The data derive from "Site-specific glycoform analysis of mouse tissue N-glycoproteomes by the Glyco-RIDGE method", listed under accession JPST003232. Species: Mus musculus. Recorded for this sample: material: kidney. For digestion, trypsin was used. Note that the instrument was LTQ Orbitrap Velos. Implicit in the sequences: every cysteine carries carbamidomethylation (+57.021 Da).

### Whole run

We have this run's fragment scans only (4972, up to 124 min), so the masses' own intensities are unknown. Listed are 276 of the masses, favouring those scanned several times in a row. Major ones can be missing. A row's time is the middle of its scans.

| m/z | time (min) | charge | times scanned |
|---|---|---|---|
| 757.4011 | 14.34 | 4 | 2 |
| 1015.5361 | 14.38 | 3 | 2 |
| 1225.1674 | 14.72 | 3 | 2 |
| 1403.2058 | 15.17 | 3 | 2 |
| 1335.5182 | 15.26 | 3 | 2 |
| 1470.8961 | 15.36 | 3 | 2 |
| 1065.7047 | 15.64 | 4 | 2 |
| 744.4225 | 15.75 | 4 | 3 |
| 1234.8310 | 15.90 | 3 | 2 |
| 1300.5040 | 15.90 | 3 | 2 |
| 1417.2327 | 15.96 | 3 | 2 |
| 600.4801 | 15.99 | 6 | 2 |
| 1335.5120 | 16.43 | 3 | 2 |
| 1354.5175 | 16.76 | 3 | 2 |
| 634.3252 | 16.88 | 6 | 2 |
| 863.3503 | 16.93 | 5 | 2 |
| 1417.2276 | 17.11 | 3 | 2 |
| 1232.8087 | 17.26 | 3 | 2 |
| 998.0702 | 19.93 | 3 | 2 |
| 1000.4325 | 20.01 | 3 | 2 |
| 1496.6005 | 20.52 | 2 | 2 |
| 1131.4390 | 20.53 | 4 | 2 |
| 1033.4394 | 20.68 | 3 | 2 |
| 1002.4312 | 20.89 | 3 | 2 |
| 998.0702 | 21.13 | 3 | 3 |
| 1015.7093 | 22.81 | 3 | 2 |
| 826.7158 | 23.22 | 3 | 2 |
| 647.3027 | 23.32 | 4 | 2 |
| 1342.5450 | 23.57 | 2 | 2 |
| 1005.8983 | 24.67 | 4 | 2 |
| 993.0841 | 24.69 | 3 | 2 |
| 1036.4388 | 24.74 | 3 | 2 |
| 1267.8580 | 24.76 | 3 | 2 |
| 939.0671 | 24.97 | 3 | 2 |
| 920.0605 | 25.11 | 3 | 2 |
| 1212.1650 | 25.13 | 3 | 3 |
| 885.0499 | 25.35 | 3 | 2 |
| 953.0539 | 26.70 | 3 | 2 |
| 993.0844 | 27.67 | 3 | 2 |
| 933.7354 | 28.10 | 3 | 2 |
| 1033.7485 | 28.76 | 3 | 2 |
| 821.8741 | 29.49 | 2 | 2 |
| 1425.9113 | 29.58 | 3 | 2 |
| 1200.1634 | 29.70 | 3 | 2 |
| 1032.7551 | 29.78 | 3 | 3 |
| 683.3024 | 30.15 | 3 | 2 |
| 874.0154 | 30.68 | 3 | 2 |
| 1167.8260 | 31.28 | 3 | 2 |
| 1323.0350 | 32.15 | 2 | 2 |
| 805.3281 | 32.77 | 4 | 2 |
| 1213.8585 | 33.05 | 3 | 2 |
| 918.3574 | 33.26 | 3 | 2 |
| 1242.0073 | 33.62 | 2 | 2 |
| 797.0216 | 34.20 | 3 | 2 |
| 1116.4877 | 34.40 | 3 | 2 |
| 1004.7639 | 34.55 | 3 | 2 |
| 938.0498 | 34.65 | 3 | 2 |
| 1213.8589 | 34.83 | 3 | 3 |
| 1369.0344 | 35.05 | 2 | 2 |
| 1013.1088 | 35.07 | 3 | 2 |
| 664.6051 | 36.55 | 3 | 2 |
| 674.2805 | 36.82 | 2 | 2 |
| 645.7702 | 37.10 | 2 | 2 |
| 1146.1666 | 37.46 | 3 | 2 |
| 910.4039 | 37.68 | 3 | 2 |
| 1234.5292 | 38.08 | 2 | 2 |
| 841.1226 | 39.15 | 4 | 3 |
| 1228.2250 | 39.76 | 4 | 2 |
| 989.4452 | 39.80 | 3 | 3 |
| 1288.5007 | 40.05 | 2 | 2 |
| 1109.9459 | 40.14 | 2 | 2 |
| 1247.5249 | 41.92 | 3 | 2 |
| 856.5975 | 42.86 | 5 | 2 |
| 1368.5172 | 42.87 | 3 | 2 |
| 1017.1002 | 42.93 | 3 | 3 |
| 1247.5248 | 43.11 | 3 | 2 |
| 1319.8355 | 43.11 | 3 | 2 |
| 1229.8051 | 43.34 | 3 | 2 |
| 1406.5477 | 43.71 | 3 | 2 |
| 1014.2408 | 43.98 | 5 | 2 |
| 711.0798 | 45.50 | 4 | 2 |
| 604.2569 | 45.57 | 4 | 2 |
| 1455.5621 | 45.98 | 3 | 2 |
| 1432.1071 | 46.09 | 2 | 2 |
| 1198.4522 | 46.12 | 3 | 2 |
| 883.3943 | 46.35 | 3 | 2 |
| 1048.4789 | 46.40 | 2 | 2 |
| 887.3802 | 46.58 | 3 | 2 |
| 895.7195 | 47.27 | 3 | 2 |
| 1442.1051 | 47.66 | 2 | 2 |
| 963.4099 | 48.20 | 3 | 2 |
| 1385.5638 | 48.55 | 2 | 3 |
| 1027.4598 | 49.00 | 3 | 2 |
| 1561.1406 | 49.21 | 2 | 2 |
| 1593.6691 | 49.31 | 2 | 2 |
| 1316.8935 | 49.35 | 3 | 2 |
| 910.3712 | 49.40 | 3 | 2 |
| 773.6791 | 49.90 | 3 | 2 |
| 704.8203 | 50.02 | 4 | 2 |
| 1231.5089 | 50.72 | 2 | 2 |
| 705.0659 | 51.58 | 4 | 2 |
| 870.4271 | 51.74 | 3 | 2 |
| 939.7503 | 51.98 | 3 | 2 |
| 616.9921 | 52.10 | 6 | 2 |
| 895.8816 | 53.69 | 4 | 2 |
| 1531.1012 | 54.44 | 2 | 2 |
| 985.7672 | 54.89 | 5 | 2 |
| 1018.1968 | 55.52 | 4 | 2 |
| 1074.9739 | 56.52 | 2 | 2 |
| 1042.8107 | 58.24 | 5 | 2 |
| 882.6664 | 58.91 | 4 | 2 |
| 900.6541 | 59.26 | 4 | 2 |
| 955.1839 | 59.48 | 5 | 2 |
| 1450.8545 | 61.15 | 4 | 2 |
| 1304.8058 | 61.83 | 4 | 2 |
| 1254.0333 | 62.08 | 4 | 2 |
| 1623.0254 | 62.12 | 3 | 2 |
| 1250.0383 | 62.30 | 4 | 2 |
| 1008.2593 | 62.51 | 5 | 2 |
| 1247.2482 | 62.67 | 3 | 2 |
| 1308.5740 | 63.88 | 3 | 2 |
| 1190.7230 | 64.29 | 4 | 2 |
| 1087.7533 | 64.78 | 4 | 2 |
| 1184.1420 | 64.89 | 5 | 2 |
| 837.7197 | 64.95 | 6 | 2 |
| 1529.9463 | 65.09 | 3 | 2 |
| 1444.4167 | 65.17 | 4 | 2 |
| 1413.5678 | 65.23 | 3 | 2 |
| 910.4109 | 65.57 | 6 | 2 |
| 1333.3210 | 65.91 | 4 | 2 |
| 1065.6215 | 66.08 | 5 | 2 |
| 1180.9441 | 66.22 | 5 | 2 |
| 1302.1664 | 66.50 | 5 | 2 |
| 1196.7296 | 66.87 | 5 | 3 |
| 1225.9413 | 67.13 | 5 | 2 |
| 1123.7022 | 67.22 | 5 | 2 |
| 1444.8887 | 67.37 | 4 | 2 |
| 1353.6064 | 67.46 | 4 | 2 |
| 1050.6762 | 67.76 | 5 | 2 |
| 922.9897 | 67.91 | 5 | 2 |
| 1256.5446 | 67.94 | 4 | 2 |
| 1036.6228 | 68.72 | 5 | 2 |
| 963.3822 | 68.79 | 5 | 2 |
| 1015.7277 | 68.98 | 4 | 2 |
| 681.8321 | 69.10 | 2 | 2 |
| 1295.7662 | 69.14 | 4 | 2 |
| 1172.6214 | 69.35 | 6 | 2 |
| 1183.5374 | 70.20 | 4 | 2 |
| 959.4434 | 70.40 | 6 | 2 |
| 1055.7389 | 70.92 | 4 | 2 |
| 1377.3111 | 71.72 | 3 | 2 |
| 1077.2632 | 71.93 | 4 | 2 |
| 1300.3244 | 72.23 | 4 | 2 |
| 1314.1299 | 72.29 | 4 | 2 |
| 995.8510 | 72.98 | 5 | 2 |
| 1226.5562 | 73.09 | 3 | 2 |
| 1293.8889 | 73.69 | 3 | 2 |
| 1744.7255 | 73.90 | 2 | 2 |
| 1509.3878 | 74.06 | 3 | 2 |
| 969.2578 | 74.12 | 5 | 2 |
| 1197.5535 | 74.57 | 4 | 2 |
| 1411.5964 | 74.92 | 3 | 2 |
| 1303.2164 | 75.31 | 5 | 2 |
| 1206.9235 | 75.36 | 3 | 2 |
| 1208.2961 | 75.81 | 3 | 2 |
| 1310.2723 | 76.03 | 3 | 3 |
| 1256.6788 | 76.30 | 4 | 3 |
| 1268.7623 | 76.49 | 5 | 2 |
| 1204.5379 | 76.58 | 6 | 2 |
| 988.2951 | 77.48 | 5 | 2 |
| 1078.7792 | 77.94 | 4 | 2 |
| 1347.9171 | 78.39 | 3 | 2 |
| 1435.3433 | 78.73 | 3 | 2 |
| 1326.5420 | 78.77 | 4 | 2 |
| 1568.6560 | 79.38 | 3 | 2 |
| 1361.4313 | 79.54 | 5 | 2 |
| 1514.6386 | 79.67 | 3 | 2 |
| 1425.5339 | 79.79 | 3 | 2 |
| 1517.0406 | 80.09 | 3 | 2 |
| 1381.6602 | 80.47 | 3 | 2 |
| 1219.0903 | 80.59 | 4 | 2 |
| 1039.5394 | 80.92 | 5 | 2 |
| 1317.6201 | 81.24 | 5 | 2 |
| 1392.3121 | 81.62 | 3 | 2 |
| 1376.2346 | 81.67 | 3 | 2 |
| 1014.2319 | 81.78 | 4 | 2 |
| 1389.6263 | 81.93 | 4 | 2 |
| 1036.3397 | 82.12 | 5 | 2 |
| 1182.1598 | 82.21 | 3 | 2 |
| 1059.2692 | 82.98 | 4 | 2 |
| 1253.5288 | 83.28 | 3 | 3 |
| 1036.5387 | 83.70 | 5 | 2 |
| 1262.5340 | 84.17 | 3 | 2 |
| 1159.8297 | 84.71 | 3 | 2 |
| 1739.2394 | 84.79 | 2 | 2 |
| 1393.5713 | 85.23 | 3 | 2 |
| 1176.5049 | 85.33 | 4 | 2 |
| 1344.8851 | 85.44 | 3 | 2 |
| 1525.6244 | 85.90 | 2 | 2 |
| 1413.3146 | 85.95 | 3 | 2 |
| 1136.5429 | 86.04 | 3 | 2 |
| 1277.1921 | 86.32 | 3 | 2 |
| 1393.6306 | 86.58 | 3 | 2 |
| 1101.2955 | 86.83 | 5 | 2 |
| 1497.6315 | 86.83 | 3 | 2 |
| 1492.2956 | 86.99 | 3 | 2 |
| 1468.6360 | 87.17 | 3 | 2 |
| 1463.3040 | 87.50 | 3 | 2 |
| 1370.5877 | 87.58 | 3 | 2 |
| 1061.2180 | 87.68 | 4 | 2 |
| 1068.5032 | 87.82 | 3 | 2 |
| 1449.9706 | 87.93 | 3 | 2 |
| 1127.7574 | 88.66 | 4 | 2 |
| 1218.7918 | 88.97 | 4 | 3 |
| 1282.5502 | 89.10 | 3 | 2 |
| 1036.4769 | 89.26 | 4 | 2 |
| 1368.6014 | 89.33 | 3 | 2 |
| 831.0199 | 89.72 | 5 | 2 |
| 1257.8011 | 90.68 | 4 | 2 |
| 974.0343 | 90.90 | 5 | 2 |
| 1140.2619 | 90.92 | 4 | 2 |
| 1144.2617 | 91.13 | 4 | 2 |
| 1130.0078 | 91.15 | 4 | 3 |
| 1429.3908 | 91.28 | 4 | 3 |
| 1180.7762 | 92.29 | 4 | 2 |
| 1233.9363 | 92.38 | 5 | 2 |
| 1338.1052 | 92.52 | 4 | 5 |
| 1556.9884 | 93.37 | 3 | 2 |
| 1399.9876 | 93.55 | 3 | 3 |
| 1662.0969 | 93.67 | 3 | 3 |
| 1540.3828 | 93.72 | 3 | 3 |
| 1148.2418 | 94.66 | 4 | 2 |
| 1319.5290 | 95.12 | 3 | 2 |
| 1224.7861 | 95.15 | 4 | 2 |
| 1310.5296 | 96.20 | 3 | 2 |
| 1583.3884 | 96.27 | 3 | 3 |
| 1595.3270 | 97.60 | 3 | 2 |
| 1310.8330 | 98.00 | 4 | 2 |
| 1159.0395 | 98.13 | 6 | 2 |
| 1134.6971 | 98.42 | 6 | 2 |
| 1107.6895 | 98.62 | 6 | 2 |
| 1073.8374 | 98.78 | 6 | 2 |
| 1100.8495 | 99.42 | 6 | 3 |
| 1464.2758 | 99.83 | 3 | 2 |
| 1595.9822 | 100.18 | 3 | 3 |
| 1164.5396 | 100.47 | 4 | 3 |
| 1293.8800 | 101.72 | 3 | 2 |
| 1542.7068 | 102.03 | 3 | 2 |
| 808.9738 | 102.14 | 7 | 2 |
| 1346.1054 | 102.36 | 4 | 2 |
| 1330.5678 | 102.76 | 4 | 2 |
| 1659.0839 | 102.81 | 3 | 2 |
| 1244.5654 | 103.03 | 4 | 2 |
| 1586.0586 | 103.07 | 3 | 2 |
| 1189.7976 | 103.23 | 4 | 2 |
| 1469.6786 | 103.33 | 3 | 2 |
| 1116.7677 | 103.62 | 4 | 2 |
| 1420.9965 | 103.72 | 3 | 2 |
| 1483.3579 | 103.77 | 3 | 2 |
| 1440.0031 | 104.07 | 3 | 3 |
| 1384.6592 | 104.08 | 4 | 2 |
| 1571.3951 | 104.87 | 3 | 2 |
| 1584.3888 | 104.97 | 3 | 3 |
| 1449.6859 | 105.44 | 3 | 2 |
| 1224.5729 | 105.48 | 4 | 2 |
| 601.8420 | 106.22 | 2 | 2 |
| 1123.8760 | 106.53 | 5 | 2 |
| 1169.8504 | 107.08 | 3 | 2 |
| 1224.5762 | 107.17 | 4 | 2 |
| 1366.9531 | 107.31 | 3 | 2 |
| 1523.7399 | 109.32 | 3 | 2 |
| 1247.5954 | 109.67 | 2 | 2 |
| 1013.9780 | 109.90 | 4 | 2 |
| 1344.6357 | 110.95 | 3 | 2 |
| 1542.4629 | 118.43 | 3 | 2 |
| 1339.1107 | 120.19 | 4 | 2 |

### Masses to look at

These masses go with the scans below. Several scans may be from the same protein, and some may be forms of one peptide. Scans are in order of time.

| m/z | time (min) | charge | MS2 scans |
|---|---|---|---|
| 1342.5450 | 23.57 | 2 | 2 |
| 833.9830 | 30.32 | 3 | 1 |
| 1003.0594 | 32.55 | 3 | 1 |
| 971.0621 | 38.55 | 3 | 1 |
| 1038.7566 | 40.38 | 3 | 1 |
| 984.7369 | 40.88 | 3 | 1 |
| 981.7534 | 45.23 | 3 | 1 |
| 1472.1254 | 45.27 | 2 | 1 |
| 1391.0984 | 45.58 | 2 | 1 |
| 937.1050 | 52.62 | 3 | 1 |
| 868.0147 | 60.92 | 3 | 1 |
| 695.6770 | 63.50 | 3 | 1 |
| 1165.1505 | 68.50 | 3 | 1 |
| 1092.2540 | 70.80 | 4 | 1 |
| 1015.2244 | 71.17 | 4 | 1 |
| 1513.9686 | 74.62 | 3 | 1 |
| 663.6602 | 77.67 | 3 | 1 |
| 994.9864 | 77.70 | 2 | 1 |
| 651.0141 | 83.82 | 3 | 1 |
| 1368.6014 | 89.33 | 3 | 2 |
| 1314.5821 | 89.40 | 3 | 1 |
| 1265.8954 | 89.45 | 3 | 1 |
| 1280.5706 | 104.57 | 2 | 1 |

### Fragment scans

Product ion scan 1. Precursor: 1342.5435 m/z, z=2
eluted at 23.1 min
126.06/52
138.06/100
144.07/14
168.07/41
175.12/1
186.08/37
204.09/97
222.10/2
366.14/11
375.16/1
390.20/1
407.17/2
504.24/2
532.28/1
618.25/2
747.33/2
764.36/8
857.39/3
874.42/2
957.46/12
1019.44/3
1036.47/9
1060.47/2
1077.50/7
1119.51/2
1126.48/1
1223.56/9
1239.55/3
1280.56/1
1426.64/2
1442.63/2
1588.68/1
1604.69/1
Putative IDs:
1) NGTPYNNEK carrying about 1648 Da of N-glycan of unsettled composition, 90%
Explained peaks:
HexNAc fragment oxonium: 138.06
HexNAc fragment oxonium: 144.07
HexNAc-2H2O oxonium: 168.07
HexNAc-H2O oxonium: 186.08
HexNAc oxonium: 204.09
HexHexNAc oxonium: 366.14
internal PYN: 375.16
y3: 390.20
y4: 504.24
internal PYNNE: 618.25
y6-NH3: 747.33
y6: 764.36
Y0: 1036.47
Y1: 1239.55
Y2: 1442.63
Y2+Fuc: 1588.68
Y3: 1604.69

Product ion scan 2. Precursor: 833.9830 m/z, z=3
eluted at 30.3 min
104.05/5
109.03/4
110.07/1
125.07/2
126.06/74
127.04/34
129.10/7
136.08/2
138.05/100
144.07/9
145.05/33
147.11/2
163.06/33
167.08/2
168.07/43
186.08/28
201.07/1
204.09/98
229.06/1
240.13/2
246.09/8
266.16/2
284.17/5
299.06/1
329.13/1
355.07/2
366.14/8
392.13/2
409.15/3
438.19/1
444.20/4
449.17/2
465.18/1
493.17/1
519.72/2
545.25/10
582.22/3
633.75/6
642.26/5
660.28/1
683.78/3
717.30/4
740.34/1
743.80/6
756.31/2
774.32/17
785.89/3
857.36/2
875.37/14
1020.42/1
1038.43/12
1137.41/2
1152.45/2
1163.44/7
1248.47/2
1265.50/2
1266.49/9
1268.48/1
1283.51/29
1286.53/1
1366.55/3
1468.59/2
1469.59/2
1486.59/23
Putative IDs:
1) MN(+1216.42)YTGGDTCHK, 90%
Explained peaks:
imm(M): 104.05
imm(H): 110.07
y1-H2O: 129.10
imm(Y): 136.08
HexNAc fragment oxonium: 138.05
HexNAc fragment oxonium: 144.07
y1: 147.11
HexNAc-2H2O oxonium: 168.07
HexNAc-H2O oxonium: 186.08
HexNAc oxonium: 204.09
b2-NH3: 229.06
b2: 246.09
y2-H2O: 266.16
y2: 284.17
HexHexNAc oxonium: 366.14
b3-NH3: 392.13
b3: 409.15
y8 2+: 438.19
y3: 444.20
b4-NH3: 493.17
y9 2+: 519.72
y4: 545.25
y5-H2O: 642.26
y5: 660.28
y6: 717.30
Y1 2+: 743.80
y7-H2O: 756.31
y7: 774.32
y8-H2O: 857.36
y8: 875.37
y9-H2O: 1020.42
y9: 1038.43
b10: 1137.41
Y0: 1283.51
Y1: 1486.59

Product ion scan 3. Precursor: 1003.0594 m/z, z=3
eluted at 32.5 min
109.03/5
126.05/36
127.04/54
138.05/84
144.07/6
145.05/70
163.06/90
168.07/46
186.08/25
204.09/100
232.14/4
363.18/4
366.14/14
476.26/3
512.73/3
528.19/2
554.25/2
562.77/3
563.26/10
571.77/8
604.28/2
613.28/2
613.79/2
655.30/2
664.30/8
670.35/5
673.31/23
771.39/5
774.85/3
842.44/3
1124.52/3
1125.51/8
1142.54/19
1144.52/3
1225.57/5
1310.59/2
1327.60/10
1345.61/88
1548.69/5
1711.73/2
Putative IDs:
1) EGN(+1864.63)ATGHLMGR, 90%
Explained peaks:
HexNAc fragment oxonium: 138.05
HexNAc fragment oxonium: 144.07
HexNAc-2H2O oxonium: 168.07
HexNAc-H2O oxonium: 186.08
HexNAc oxonium: 204.09
y2: 232.14
y3: 363.18
HexHexNAc oxonium: 366.14
y4: 476.26
Hex2HexNAc oxonium: 528.19
Y0 2+: 571.77
y6: 670.35
Y1 2+: 673.31
y7: 771.39
Y2 2+: 774.85
y8: 842.44
Y0: 1142.54
Y1: 1345.61
Y2: 1548.69

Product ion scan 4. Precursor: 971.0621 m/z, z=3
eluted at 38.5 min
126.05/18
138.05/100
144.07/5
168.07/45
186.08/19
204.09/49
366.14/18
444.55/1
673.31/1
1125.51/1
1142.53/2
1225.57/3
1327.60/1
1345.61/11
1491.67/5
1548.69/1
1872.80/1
Putative IDs: no reliable match

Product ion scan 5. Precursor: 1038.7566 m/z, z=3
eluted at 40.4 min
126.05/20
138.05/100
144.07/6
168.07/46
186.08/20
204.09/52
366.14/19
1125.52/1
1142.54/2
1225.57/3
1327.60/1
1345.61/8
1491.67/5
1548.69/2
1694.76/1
Putative IDs: none found

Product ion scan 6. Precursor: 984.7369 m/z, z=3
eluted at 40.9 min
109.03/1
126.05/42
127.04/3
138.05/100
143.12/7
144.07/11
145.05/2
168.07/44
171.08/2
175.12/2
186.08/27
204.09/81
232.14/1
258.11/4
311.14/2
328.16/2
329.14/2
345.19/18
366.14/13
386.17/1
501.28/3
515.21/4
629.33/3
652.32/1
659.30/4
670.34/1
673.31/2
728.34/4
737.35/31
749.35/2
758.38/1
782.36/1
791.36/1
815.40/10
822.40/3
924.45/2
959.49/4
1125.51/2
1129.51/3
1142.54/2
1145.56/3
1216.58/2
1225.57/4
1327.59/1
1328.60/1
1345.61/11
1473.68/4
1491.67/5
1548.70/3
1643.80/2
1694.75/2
Putative IDs:
1) EGN(+1809.67)ATGHLMGR, 90%
Explained peaks:
HexNAc fragment oxonium: 138.05
HexNAc fragment oxonium: 144.07
HexNAc-2H2O oxonium: 168.07
y1: 175.12
HexNAc-H2O oxonium: 186.08
HexNAc oxonium: 204.09
y2: 232.14
HexHexNAc oxonium: 366.14
y6: 670.34
Y1 2+: 673.31
Y0: 1142.54
Y1: 1345.61
Y1+Fuc: 1491.67
Y2: 1548.70
Y2+Fuc: 1694.75

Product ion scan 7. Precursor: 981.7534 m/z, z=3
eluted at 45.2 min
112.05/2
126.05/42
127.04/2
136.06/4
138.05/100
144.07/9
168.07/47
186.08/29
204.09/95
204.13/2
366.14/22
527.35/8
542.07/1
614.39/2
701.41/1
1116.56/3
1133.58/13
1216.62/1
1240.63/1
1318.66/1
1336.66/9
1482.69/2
Putative IDs:
1) NGSSSSSPLLGK with an N-glycan of about 1810 Da, composition not settled, 90%
Explained peaks:
HexNAc fragment oxonium: 138.05
HexNAc fragment oxonium: 144.07
HexNAc-2H2O oxonium: 168.07
HexNAc-H2O oxonium: 186.08
HexNAc oxonium: 204.09
y2: 204.13
HexHexNAc oxonium: 366.14
y5: 527.35
y6: 614.39
y7: 701.41
Y0: 1133.58
Y1: 1336.66
Y1+Fuc: 1482.69

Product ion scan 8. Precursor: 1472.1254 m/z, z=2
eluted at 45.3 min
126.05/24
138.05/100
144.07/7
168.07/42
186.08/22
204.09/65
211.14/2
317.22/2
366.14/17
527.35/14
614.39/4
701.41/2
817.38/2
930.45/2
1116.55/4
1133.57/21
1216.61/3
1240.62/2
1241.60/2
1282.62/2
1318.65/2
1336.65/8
Putative IDs:
1) NGSSSSSPLLGK with an N-glycan of about 1810 Da, composition not settled, 90%
Explained peaks:
HexNAc fragment oxonium: 138.05
HexNAc fragment oxonium: 144.07
HexNAc-2H2O oxonium: 168.07
HexNAc-H2O oxonium: 186.08
HexNAc oxonium: 204.09
internal PL: 211.14
y3: 317.22
HexHexNAc oxonium: 366.14
y5: 527.35
y6: 614.39
y7: 701.41
b9: 817.38
b10: 930.45
Y0: 1133.57
Y1: 1336.65

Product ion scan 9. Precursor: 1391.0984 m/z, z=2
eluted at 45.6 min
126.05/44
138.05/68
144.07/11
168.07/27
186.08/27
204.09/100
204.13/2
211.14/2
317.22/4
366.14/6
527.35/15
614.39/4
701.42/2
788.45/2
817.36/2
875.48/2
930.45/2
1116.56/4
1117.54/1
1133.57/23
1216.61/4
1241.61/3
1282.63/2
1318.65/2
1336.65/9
Putative IDs:
1) NGSSSSSPLLGK with an N-glycan of about 1648 Da, composition not settled, 90%
Explained peaks:
HexNAc fragment oxonium: 138.05
HexNAc fragment oxonium: 144.07
HexNAc-2H2O oxonium: 168.07
HexNAc-H2O oxonium: 186.08
HexNAc oxonium: 204.09
y2: 204.13
internal PL: 211.14
y3: 317.22
HexHexNAc oxonium: 366.14
y5: 527.35
y6: 614.39
y7: 701.42
y8: 788.45
b9: 817.36
y9: 875.48
b10: 930.45
Y0: 1133.57
Y1: 1336.65

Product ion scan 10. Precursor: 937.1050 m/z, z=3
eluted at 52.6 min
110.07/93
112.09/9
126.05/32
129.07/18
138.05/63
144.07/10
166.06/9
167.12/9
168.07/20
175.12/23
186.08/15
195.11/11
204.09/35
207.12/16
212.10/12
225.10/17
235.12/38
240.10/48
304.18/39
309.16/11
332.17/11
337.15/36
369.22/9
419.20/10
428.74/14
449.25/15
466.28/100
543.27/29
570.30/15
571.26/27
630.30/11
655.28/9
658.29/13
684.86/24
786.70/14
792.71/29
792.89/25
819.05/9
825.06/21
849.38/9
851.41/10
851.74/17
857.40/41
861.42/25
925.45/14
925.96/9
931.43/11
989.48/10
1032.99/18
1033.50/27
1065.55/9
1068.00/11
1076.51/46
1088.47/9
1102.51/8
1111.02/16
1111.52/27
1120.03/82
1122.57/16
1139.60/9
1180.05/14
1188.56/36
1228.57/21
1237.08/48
Putative IDs:
1) (-17.03)-QQPPHSSSQQHSETQGPEFSRPPPR, 99%
Explained peaks:
imm(H): 110.07
imm(R-NH3): 112.09
internal PP-CO: 167.12
y1: 175.12
internal PP: 195.11
internal PH-CO: 207.12
a2: 212.10
internal HS: 225.10
internal PH: 235.12
b2: 240.10
a3: 309.16
internal PPH: 332.17
b3: 337.15
y3: 369.22
internal PPHS: 419.20
y7 2+: 428.74
y4-NH3: 449.25
y4: 466.28
a5: 543.27
y10 2+: 570.30
b5: 571.26
a6: 630.30
b6: 658.29
y12 2+: 684.86
y14 2+: 792.89
y22 3+: 825.06
y23 3+: 857.40
y15 2+: 861.42
y16 2+: 925.45
precursor-NH3 3+: 931.43
y17 2+: 989.48
y18 2+: 1032.99
y18 2+ isotope: 1033.50
y9-NH3: 1065.55
y19-NH3 2+: 1068.00
y19 2+: 1076.51
b10: 1088.47
y20-H2O 2+: 1111.02
y20-NH3 2+: 1111.52
y20 2+: 1120.03
y10-NH3: 1122.57
y10: 1139.60
y21-NH3 2+: 1180.05
y21 2+: 1188.56
y22-NH3 2+: 1228.57
y22 2+: 1237.08

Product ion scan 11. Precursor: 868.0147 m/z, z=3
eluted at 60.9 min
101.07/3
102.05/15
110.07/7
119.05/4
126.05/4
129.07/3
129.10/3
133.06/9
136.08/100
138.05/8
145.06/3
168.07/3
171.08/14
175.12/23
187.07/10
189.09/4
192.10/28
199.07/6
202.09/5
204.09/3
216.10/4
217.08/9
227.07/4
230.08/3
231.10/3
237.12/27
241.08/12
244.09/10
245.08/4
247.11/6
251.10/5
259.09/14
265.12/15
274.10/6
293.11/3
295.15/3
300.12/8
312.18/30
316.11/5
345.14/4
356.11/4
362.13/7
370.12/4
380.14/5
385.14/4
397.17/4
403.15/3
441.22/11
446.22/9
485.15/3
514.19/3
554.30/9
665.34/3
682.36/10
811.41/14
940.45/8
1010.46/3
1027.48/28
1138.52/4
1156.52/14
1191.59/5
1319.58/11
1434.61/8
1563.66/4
Putative IDs:
1) YTDQSGEEEEDYESEEQLQ(+0.98)HR, 99%
Explained peaks:
imm(Q): 101.07
imm(E): 102.05
imm(H): 110.07
imm(Y): 136.08
internal SG: 145.06
y1: 175.12
internal GE: 187.07
internal TD-CO: 189.09
internal TD-H2O: 199.07
internal QS: 216.10
internal TD: 217.08
internal ED-H2O: 227.07
internal EE-CO: 231.10
a2: 237.12
internal EE-H2O: 241.08
internal DQ: 244.09
internal ED: 245.08
b2-H2O: 247.11
internal EE: 259.09
b2: 265.12
internal SGE: 274.10
internal YE: 293.11
y2-NH3: 295.15
y2: 312.18
internal GEE: 316.11
internal TDQ: 345.14
b3-H2O: 362.13
b3: 380.14
internal SGEE: 403.15
y3: 441.22
y4: 554.30
y5-NH3: 665.34
y5: 682.36
y6: 811.41
y7: 940.45
y8-NH3: 1010.46
y8: 1027.48
y9-H2O: 1138.52
y9: 1156.52
y10: 1319.58
y11: 1434.61
y12: 1563.66

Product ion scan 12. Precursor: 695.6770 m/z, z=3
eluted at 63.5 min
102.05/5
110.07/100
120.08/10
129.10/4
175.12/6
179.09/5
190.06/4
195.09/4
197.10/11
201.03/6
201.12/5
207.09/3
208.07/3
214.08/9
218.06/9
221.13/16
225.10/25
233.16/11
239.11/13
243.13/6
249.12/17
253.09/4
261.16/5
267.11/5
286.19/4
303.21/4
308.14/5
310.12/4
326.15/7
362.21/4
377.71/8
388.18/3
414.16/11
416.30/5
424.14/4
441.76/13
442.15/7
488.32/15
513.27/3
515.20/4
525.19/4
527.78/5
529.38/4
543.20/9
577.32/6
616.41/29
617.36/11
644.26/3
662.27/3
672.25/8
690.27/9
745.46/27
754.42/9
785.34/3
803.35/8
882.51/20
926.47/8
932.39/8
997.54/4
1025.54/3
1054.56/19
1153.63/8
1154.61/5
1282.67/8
Putative IDs:
1) GCSHTFIEVGDHESLLRK, 99%
Explained peaks:
imm(E): 102.05
imm(H): 110.07
imm(F): 120.08
y1-H2O: 129.10
a2: 190.06
internal SH-CO: 197.10
internal SL: 201.12
internal SH-H2O: 207.09
b2: 218.06
internal TF-CO: 221.13
internal SH: 225.10
internal FI-CO: 233.16
internal HT: 239.11
internal IE: 243.13
internal TF: 249.12
internal DH: 253.09
internal FI: 261.16
internal HE: 267.11
y2-NH3: 286.19
y2: 303.21
internal SHT-H2O: 308.14
internal GDH: 310.12
internal SHT: 326.15
internal TFI: 362.21
a4: 414.16
y3: 416.30
b4-H2O: 424.14
y7 2+: 441.76
b4: 442.15
a5: 515.20
b5-H2O: 525.19
y9 2+: 527.78
y4: 529.38
b5: 543.20
y10 2+: 577.32
y5: 616.41
a6: 662.27
b6-H2O: 672.25
b6: 690.27
y6: 745.46
b7-H2O: 785.34
b7: 803.35
y7: 882.51
b8: 932.39
y8: 997.54
y9: 1054.56
y10: 1153.63
y11: 1282.67

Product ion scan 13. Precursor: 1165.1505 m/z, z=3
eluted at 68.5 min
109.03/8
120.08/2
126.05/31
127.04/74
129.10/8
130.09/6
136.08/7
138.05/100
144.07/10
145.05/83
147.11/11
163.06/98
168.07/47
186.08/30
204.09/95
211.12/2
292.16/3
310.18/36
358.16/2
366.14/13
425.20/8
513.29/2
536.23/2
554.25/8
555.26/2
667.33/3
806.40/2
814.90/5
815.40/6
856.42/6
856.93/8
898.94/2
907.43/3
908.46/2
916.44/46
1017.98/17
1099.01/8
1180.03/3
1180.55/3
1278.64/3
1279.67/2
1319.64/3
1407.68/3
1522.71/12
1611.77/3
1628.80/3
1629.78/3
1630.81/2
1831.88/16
Putative IDs:
1) ARVWN(+1864.63)STFIEDYK, 90%
Explained peaks:
imm(F): 120.08
y1-H2O: 129.10
y1-NH3: 130.09
imm(Y): 136.08
HexNAc fragment oxonium: 138.05
HexNAc fragment oxonium: 144.07
y1: 147.11
HexNAc-2H2O oxonium: 168.07
HexNAc-H2O oxonium: 186.08
HexNAc oxonium: 204.09
b2-NH3: 211.12
y2-H2O: 292.16
y2: 310.18
internal IED: 358.16
HexHexNAc oxonium: 366.14
y3: 425.20
b4: 513.29
y4-H2O: 536.23
y4: 554.25
y5: 667.33
Y0 2+: 814.90
Y0 2+ isotope: 815.40
Y1 2+: 916.44
Y2 2+: 1017.98
Y3 2+: 1099.01
Y4 2+: 1180.03
b11: 1319.64
Y0: 1628.80
Y1: 1831.88

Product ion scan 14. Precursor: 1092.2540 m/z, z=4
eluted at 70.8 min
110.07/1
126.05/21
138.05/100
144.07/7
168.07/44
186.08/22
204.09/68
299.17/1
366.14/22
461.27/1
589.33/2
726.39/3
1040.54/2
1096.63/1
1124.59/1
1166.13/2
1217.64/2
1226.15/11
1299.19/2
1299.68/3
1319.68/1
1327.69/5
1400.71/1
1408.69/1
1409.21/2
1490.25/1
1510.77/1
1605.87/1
Putative IDs:
1) RNTTGLPQNILSQVHQLNSK carrying about 2118 Da of N-glycan of unsettled composition, 90%
Explained peaks:
imm(H): 110.07
HexNAc fragment oxonium: 138.05
HexNAc fragment oxonium: 144.07
HexNAc-2H2O oxonium: 168.07
HexNAc-H2O oxonium: 186.08
HexNAc oxonium: 204.09
HexHexNAc oxonium: 366.14
y4: 461.27
y5: 589.33
y6: 726.39
y9: 1040.54
Y0 2+: 1124.59
Y1 2+: 1226.15
Y1+Fuc 2+: 1299.19
Y2 2+: 1327.69
Y2+Fuc 2+: 1400.71
y14: 1605.87

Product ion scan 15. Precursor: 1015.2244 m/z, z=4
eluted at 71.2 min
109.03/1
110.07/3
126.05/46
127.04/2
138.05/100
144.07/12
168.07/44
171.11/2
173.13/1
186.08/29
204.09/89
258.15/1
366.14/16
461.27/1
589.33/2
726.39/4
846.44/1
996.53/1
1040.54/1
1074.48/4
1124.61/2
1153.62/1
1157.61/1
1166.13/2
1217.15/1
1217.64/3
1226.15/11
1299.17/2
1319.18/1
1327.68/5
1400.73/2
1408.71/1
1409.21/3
Putative IDs:
1) RN(+1809.67)TTGLPQNILSQVHQLNSK, 90%
Explained peaks:
imm(H): 110.07
HexNAc fragment oxonium: 138.05
HexNAc fragment oxonium: 144.07
HexNAc-2H2O oxonium: 168.07
internal GL: 171.11
HexNAc-H2O oxonium: 186.08
HexNAc oxonium: 204.09
HexHexNAc oxonium: 366.14
y4: 461.27
y5: 589.33
y6: 726.39
y9: 1040.54
Y0 2+: 1124.61
y10: 1153.62
Y1 2+: 1226.15
Y1+Fuc 2+: 1299.17
Y2 2+: 1327.68
Y2+Fuc 2+: 1400.73
Y3 2+: 1408.71
Y3 2+ isotope: 1409.21

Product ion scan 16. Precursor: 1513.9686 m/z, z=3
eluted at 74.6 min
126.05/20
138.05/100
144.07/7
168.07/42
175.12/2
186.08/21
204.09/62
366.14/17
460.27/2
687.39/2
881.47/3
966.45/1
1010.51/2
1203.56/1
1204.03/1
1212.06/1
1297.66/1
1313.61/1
Putative IDs: no reliable match

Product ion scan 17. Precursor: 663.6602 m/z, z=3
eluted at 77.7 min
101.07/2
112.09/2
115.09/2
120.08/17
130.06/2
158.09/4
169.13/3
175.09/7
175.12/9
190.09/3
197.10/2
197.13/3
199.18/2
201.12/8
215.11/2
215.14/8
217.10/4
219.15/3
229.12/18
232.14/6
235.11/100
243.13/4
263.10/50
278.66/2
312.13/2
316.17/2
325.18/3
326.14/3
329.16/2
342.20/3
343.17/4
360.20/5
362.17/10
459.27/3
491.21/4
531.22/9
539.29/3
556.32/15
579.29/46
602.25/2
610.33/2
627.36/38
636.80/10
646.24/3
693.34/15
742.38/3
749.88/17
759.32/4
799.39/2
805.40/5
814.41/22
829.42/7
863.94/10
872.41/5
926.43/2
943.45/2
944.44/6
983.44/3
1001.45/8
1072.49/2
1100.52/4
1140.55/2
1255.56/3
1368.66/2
Putative IDs:
1) DFVEILDGRDSDAPVQGR, 99%
Explained peaks:
imm(Q): 101.07
imm(R-NH3): 112.09
imm(F): 120.08
y1-NH3: 158.09
internal PV-CO: 169.13
y1: 175.12
internal PV: 197.13
internal VE-CO: 201.12
y2-NH3: 215.11
internal EI-CO: 215.14
internal VE: 229.12
y2: 232.14
a2: 235.11
internal EI: 243.13
b2: 263.10
y5 2+: 278.66
internal DGR: 329.16
internal VEI: 342.20
y3-NH3: 343.17
y3: 360.20
b3: 362.17
y4: 459.27
b4: 491.21
y5-NH3: 539.29
y5: 556.32
y11 2+: 579.29
y6-NH3: 610.33
y6: 627.36
y12 2+: 636.80
y13 2+: 693.34
y7: 742.38
y14 2+: 749.88
y15-H2O 2+: 805.40
y15 2+: 814.41
y8: 829.42
y16 2+: 863.94
y9-H2O: 926.43
y9: 944.44
y11-NH3: 1140.55
y12-NH3: 1255.56
y13-NH3: 1368.66

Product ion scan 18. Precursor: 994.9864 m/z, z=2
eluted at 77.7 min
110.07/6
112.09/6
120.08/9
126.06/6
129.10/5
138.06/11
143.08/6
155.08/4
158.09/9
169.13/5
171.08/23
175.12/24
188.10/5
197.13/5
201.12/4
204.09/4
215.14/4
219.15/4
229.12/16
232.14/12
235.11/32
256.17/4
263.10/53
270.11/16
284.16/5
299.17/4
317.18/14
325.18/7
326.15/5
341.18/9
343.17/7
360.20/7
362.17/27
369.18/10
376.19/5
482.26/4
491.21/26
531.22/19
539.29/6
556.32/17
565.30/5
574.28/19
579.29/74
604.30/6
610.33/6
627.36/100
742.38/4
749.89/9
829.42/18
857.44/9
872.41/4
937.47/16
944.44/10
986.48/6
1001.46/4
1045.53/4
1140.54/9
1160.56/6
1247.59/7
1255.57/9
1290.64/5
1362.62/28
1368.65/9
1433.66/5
The same neutral mass as scan 17, in a different charge state and at about the same time. Shared peaks include scan 17's y3, y5, y6, y7, y8, y9, y11 2+ and y14 2+.
Putative IDs:
1) DFVEILDGRDSDAPVQGR, 99%
Explained peaks:
imm(R-NH3): 112.09
imm(F): 120.08
y1-NH3: 158.09
internal PV-CO: 169.13
y1: 175.12
internal PV: 197.13
internal VE-CO: 201.12
internal VE: 229.12
y2: 232.14
a2: 235.11
b2: 263.10
y3-NH3: 343.17
y3: 360.20
b3: 362.17
internal FVE: 376.19
b4: 491.21
y5-NH3: 539.29
y5: 556.32
y11 2+: 579.29
b5: 604.30
y6-NH3: 610.33
y6: 627.36
y7: 742.38
y14 2+: 749.89
y8: 829.42
y17 2+: 937.47
y9: 944.44
precursor-NH3 2+: 986.48
b9: 1045.53
y11-NH3: 1140.54
b10: 1160.56
b11: 1247.59
y12-NH3: 1255.57
b12: 1362.62
y13-NH3: 1368.65
b13: 1433.66

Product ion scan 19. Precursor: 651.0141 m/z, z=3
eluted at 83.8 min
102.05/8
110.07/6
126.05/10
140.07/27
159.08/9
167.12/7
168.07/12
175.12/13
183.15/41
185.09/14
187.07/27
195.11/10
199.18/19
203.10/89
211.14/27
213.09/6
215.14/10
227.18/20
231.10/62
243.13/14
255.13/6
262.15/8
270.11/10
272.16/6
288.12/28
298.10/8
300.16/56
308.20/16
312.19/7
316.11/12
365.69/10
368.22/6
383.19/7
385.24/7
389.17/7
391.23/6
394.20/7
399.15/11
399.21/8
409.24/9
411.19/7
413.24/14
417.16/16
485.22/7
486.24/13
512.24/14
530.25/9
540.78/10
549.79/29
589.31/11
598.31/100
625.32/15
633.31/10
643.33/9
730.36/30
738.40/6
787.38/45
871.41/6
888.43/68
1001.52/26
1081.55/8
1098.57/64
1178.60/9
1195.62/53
Putative IDs:
1) TEGELLLPPLTGPFSHSR, 99%
Explained peaks:
imm(E): 102.05
imm(H): 110.07
internal TG: 159.08
internal PP-CO: 167.12
y1: 175.12
internal LP-CO: 183.15
internal EG: 187.07
internal PP: 195.11
internal LL-CO: 199.18
a2: 203.10
internal LP: 211.14
b2-H2O: 213.09
internal LT: 215.14
internal LL: 227.18
b2: 231.10
internal EL: 243.13
y2: 262.15
b3-H2O: 270.11
internal LTG: 272.16
b3: 288.12
internal EGE-H2O: 298.10
internal GEL: 300.16
internal LPP: 308.20
internal PLT: 312.19
internal EGE: 316.11
y6 2+: 365.69
a4: 389.17
y7 2+: 394.20
b4-H2O: 399.15
y3: 399.21
internal PPLT: 409.24
internal GELL: 413.24
b4: 417.16
y4: 486.24
b5-H2O: 512.24
b5: 530.25
y10-H2O 2+: 540.78
y10 2+: 549.79
y11-H2O 2+: 589.31
y11 2+: 598.31
b6-H2O: 625.32
y5: 633.31
b6: 643.33
y6: 730.36
b7-H2O: 738.40
y7: 787.38
y8-NH3: 871.41
y8: 888.43
y9: 1001.52
y10-NH3: 1081.55
y10: 1098.57
y11-NH3: 1178.60
y11: 1195.62

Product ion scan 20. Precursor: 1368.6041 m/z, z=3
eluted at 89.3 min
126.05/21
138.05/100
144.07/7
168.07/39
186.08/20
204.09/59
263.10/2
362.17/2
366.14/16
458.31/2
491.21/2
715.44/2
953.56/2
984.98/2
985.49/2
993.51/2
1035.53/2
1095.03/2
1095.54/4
Putative IDs:
1) DFVEIWENHTSGILLGR plus an N-glycan near 2118 Da; its composition is open, 90%
Explained peaks:
HexNAc fragment oxonium: 138.05
HexNAc fragment oxonium: 144.07
HexNAc-2H2O oxonium: 168.07
HexNAc-H2O oxonium: 186.08
HexNAc oxonium: 204.09
b2: 263.10
b3: 362.17
HexHexNAc oxonium: 366.14
y4: 458.31
b4: 491.21
y7: 715.44
y9: 953.56
Y0 2+: 993.51
Y1 2+: 1095.03

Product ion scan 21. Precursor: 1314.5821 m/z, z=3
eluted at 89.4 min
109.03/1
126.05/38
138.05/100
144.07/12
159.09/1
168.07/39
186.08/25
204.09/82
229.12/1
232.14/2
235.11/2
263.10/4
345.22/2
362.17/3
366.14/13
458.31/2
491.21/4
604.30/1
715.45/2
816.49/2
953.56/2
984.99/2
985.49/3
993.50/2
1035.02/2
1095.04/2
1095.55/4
Putative IDs:
1) DFVEIWENHTSGILLGR, glycosylated (about 1956 Da of glycan, composition uncertain), 90%
Explained peaks:
HexNAc fragment oxonium: 138.05
HexNAc fragment oxonium: 144.07
imm(W): 159.09
HexNAc-2H2O oxonium: 168.07
HexNAc-H2O oxonium: 186.08
HexNAc oxonium: 204.09
internal VE: 229.12
y2: 232.14
a2: 235.11
b2: 263.10
y3: 345.22
b3: 362.17
HexHexNAc oxonium: 366.14
y4: 458.31
b4: 491.21
b5: 604.30
y7: 715.45
y8: 816.49
y9: 953.56
Y0 2+: 993.50
Y1 2+: 1095.04
Y1 2+ isotope: 1095.55

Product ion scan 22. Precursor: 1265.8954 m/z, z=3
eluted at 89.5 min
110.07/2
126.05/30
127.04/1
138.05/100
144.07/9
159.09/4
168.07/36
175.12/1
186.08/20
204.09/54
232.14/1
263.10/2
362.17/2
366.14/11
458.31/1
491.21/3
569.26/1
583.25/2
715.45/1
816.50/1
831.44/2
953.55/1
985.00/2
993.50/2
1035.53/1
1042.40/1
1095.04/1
Putative IDs:
1) DFVEIWENHTSGILLGR, glycosylated (about 1810 Da of glycan, composition uncertain), 90%
Explained peaks:
imm(H): 110.07
HexNAc fragment oxonium: 138.05
HexNAc fragment oxonium: 144.07
imm(W): 159.09
HexNAc-2H2O oxonium: 168.07
y1: 175.12
HexNAc-H2O oxonium: 186.08
HexNAc oxonium: 204.09
y2: 232.14
b2: 263.10
b3: 362.17
HexHexNAc oxonium: 366.14
y4: 458.31
b4: 491.21
y7: 715.45
y8: 816.50
y9: 953.55
Y0 2+: 993.50
Y1 2+: 1095.04

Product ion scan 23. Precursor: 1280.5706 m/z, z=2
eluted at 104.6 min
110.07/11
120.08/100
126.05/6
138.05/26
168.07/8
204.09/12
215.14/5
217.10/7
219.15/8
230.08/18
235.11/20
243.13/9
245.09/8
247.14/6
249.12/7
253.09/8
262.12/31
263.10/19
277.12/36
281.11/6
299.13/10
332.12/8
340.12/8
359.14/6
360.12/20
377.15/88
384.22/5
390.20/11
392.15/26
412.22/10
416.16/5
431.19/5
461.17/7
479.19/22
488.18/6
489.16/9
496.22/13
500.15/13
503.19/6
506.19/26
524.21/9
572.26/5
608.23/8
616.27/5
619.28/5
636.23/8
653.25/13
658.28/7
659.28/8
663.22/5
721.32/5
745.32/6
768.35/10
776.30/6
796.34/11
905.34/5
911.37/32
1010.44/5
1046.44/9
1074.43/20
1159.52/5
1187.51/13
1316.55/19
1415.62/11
Putative IDs:
1) FNDFEIVPSNLCSHDYLEVFD, 75%
Explained peaks:
imm(H): 110.07
imm(F): 120.08
b2-NH3: 245.09
b2: 262.12
y2-H2O: 263.10
y2: 281.11
internal PSN: 299.13
internal SHD: 340.12
b3-H2O: 359.14
b3-NH3: 360.12
b3: 377.15
internal FEI: 390.20
internal DFE: 392.15
internal PSNL: 412.22
internal HDY: 416.16
a4: 496.22
internal CSHD: 500.15
internal SHDY: 503.19
internal NDFE: 506.19
b4: 524.21
b5-NH3: 636.23
b5: 653.25
internal PSNLCS: 659.28

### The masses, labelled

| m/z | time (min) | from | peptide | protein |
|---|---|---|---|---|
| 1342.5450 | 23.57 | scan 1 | NGTPYNNEK with an N-glycan of about 1648 Da, composition not settled | Igf2r |
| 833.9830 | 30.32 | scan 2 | MN(+1216.42)YTGGDTCHK | Igf2r |
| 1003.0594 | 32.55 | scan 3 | EGN(+1864.63)ATGHLMGR | Cubn |
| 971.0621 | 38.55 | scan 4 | not assigned | - |
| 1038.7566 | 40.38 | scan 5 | not assigned | - |
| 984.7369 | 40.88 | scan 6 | EGN(+1809.67)ATGHLMGR | Cubn |
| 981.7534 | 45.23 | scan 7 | NGSSSSSPLLGK, glycosylated (about 1810 Da of glycan, composition uncertain) | Cubn |
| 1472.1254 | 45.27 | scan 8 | NGSSSSSPLLGK plus an N-glycan near 1810 Da; its composition is open | Cubn |
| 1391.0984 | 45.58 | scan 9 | NGSSSSSPLLGK carrying about 1648 Da of N-glycan of unsettled composition | Cubn |
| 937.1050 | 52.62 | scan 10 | (-17.03)-QQPPHSSSQQHSETQGPEFSRPPPR | Coq9 |
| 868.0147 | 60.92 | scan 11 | YTDQSGEEEEDYESEEQLQ(+0.98)HR | Coq9 |
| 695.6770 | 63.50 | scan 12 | GCSHTFIEVGDHESLLRK | Cubn |
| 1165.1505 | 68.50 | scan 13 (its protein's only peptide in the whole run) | ARVWN(+1864.63)STFIEDYK | Itga3 (rests on one peptide) |
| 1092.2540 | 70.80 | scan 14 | RNTTGLPQNILSQVHQLNSK carrying about 2118 Da of N-glycan of unsettled composition | Cubn |
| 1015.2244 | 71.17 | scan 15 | RN(+1809.67)TTGLPQNILSQVHQLNSK | Cubn |
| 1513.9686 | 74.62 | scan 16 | not assigned | - |
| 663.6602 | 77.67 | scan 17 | DFVEILDGRDSDAPVQGR | Cubn |
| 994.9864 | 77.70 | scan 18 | DFVEILDGRDSDAPVQGR | Cubn |
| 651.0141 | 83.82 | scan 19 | TEGELLLPPLTGPFSHSR | Cubn |
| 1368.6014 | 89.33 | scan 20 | DFVEIWENHTSGILLGR carrying about 2118 Da of N-glycan of unsettled composition | Cubn |
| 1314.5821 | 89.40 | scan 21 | DFVEIWENHTSGILLGR carrying about 1956 Da of N-glycan of unsettled composition | Cubn |
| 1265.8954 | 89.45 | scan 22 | DFVEIWENHTSGILLGR plus an N-glycan near 1810 Da; its composition is open | Cubn |
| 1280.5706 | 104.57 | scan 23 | FNDFEIVPSNLCSHDYLEVFD (uncertain) | Cubn, if the peptide is right |

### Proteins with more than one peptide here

- Scans 1 and 2: 2 peptides of Cation-independent mannose-6-phosphate receptor (Igf2r, Q07113). These scans cover residues 704-712 and 1304-1314 of its 2483 residues.
- Scans 3, 6, 7, 8, 9, 12, 14, 15, 17, 18, 19, 20, 21 and 22: 7 peptides of Cubilin (Cubn, Q9JLB4). These scans cover residues 94-113, 715-732, 760-777, 1678-1695, 1800-1810, 2393-2409 and 3457-3468 of its 3623 residues. Scan 23 may belong here too.
- Scans 10 and 11: 2 peptides of Ubiquinone biosynthesis protein COQ9, mitochondrial (Coq9, Q8K1Z0). These scans cover residues 52-97 of its 313 residues.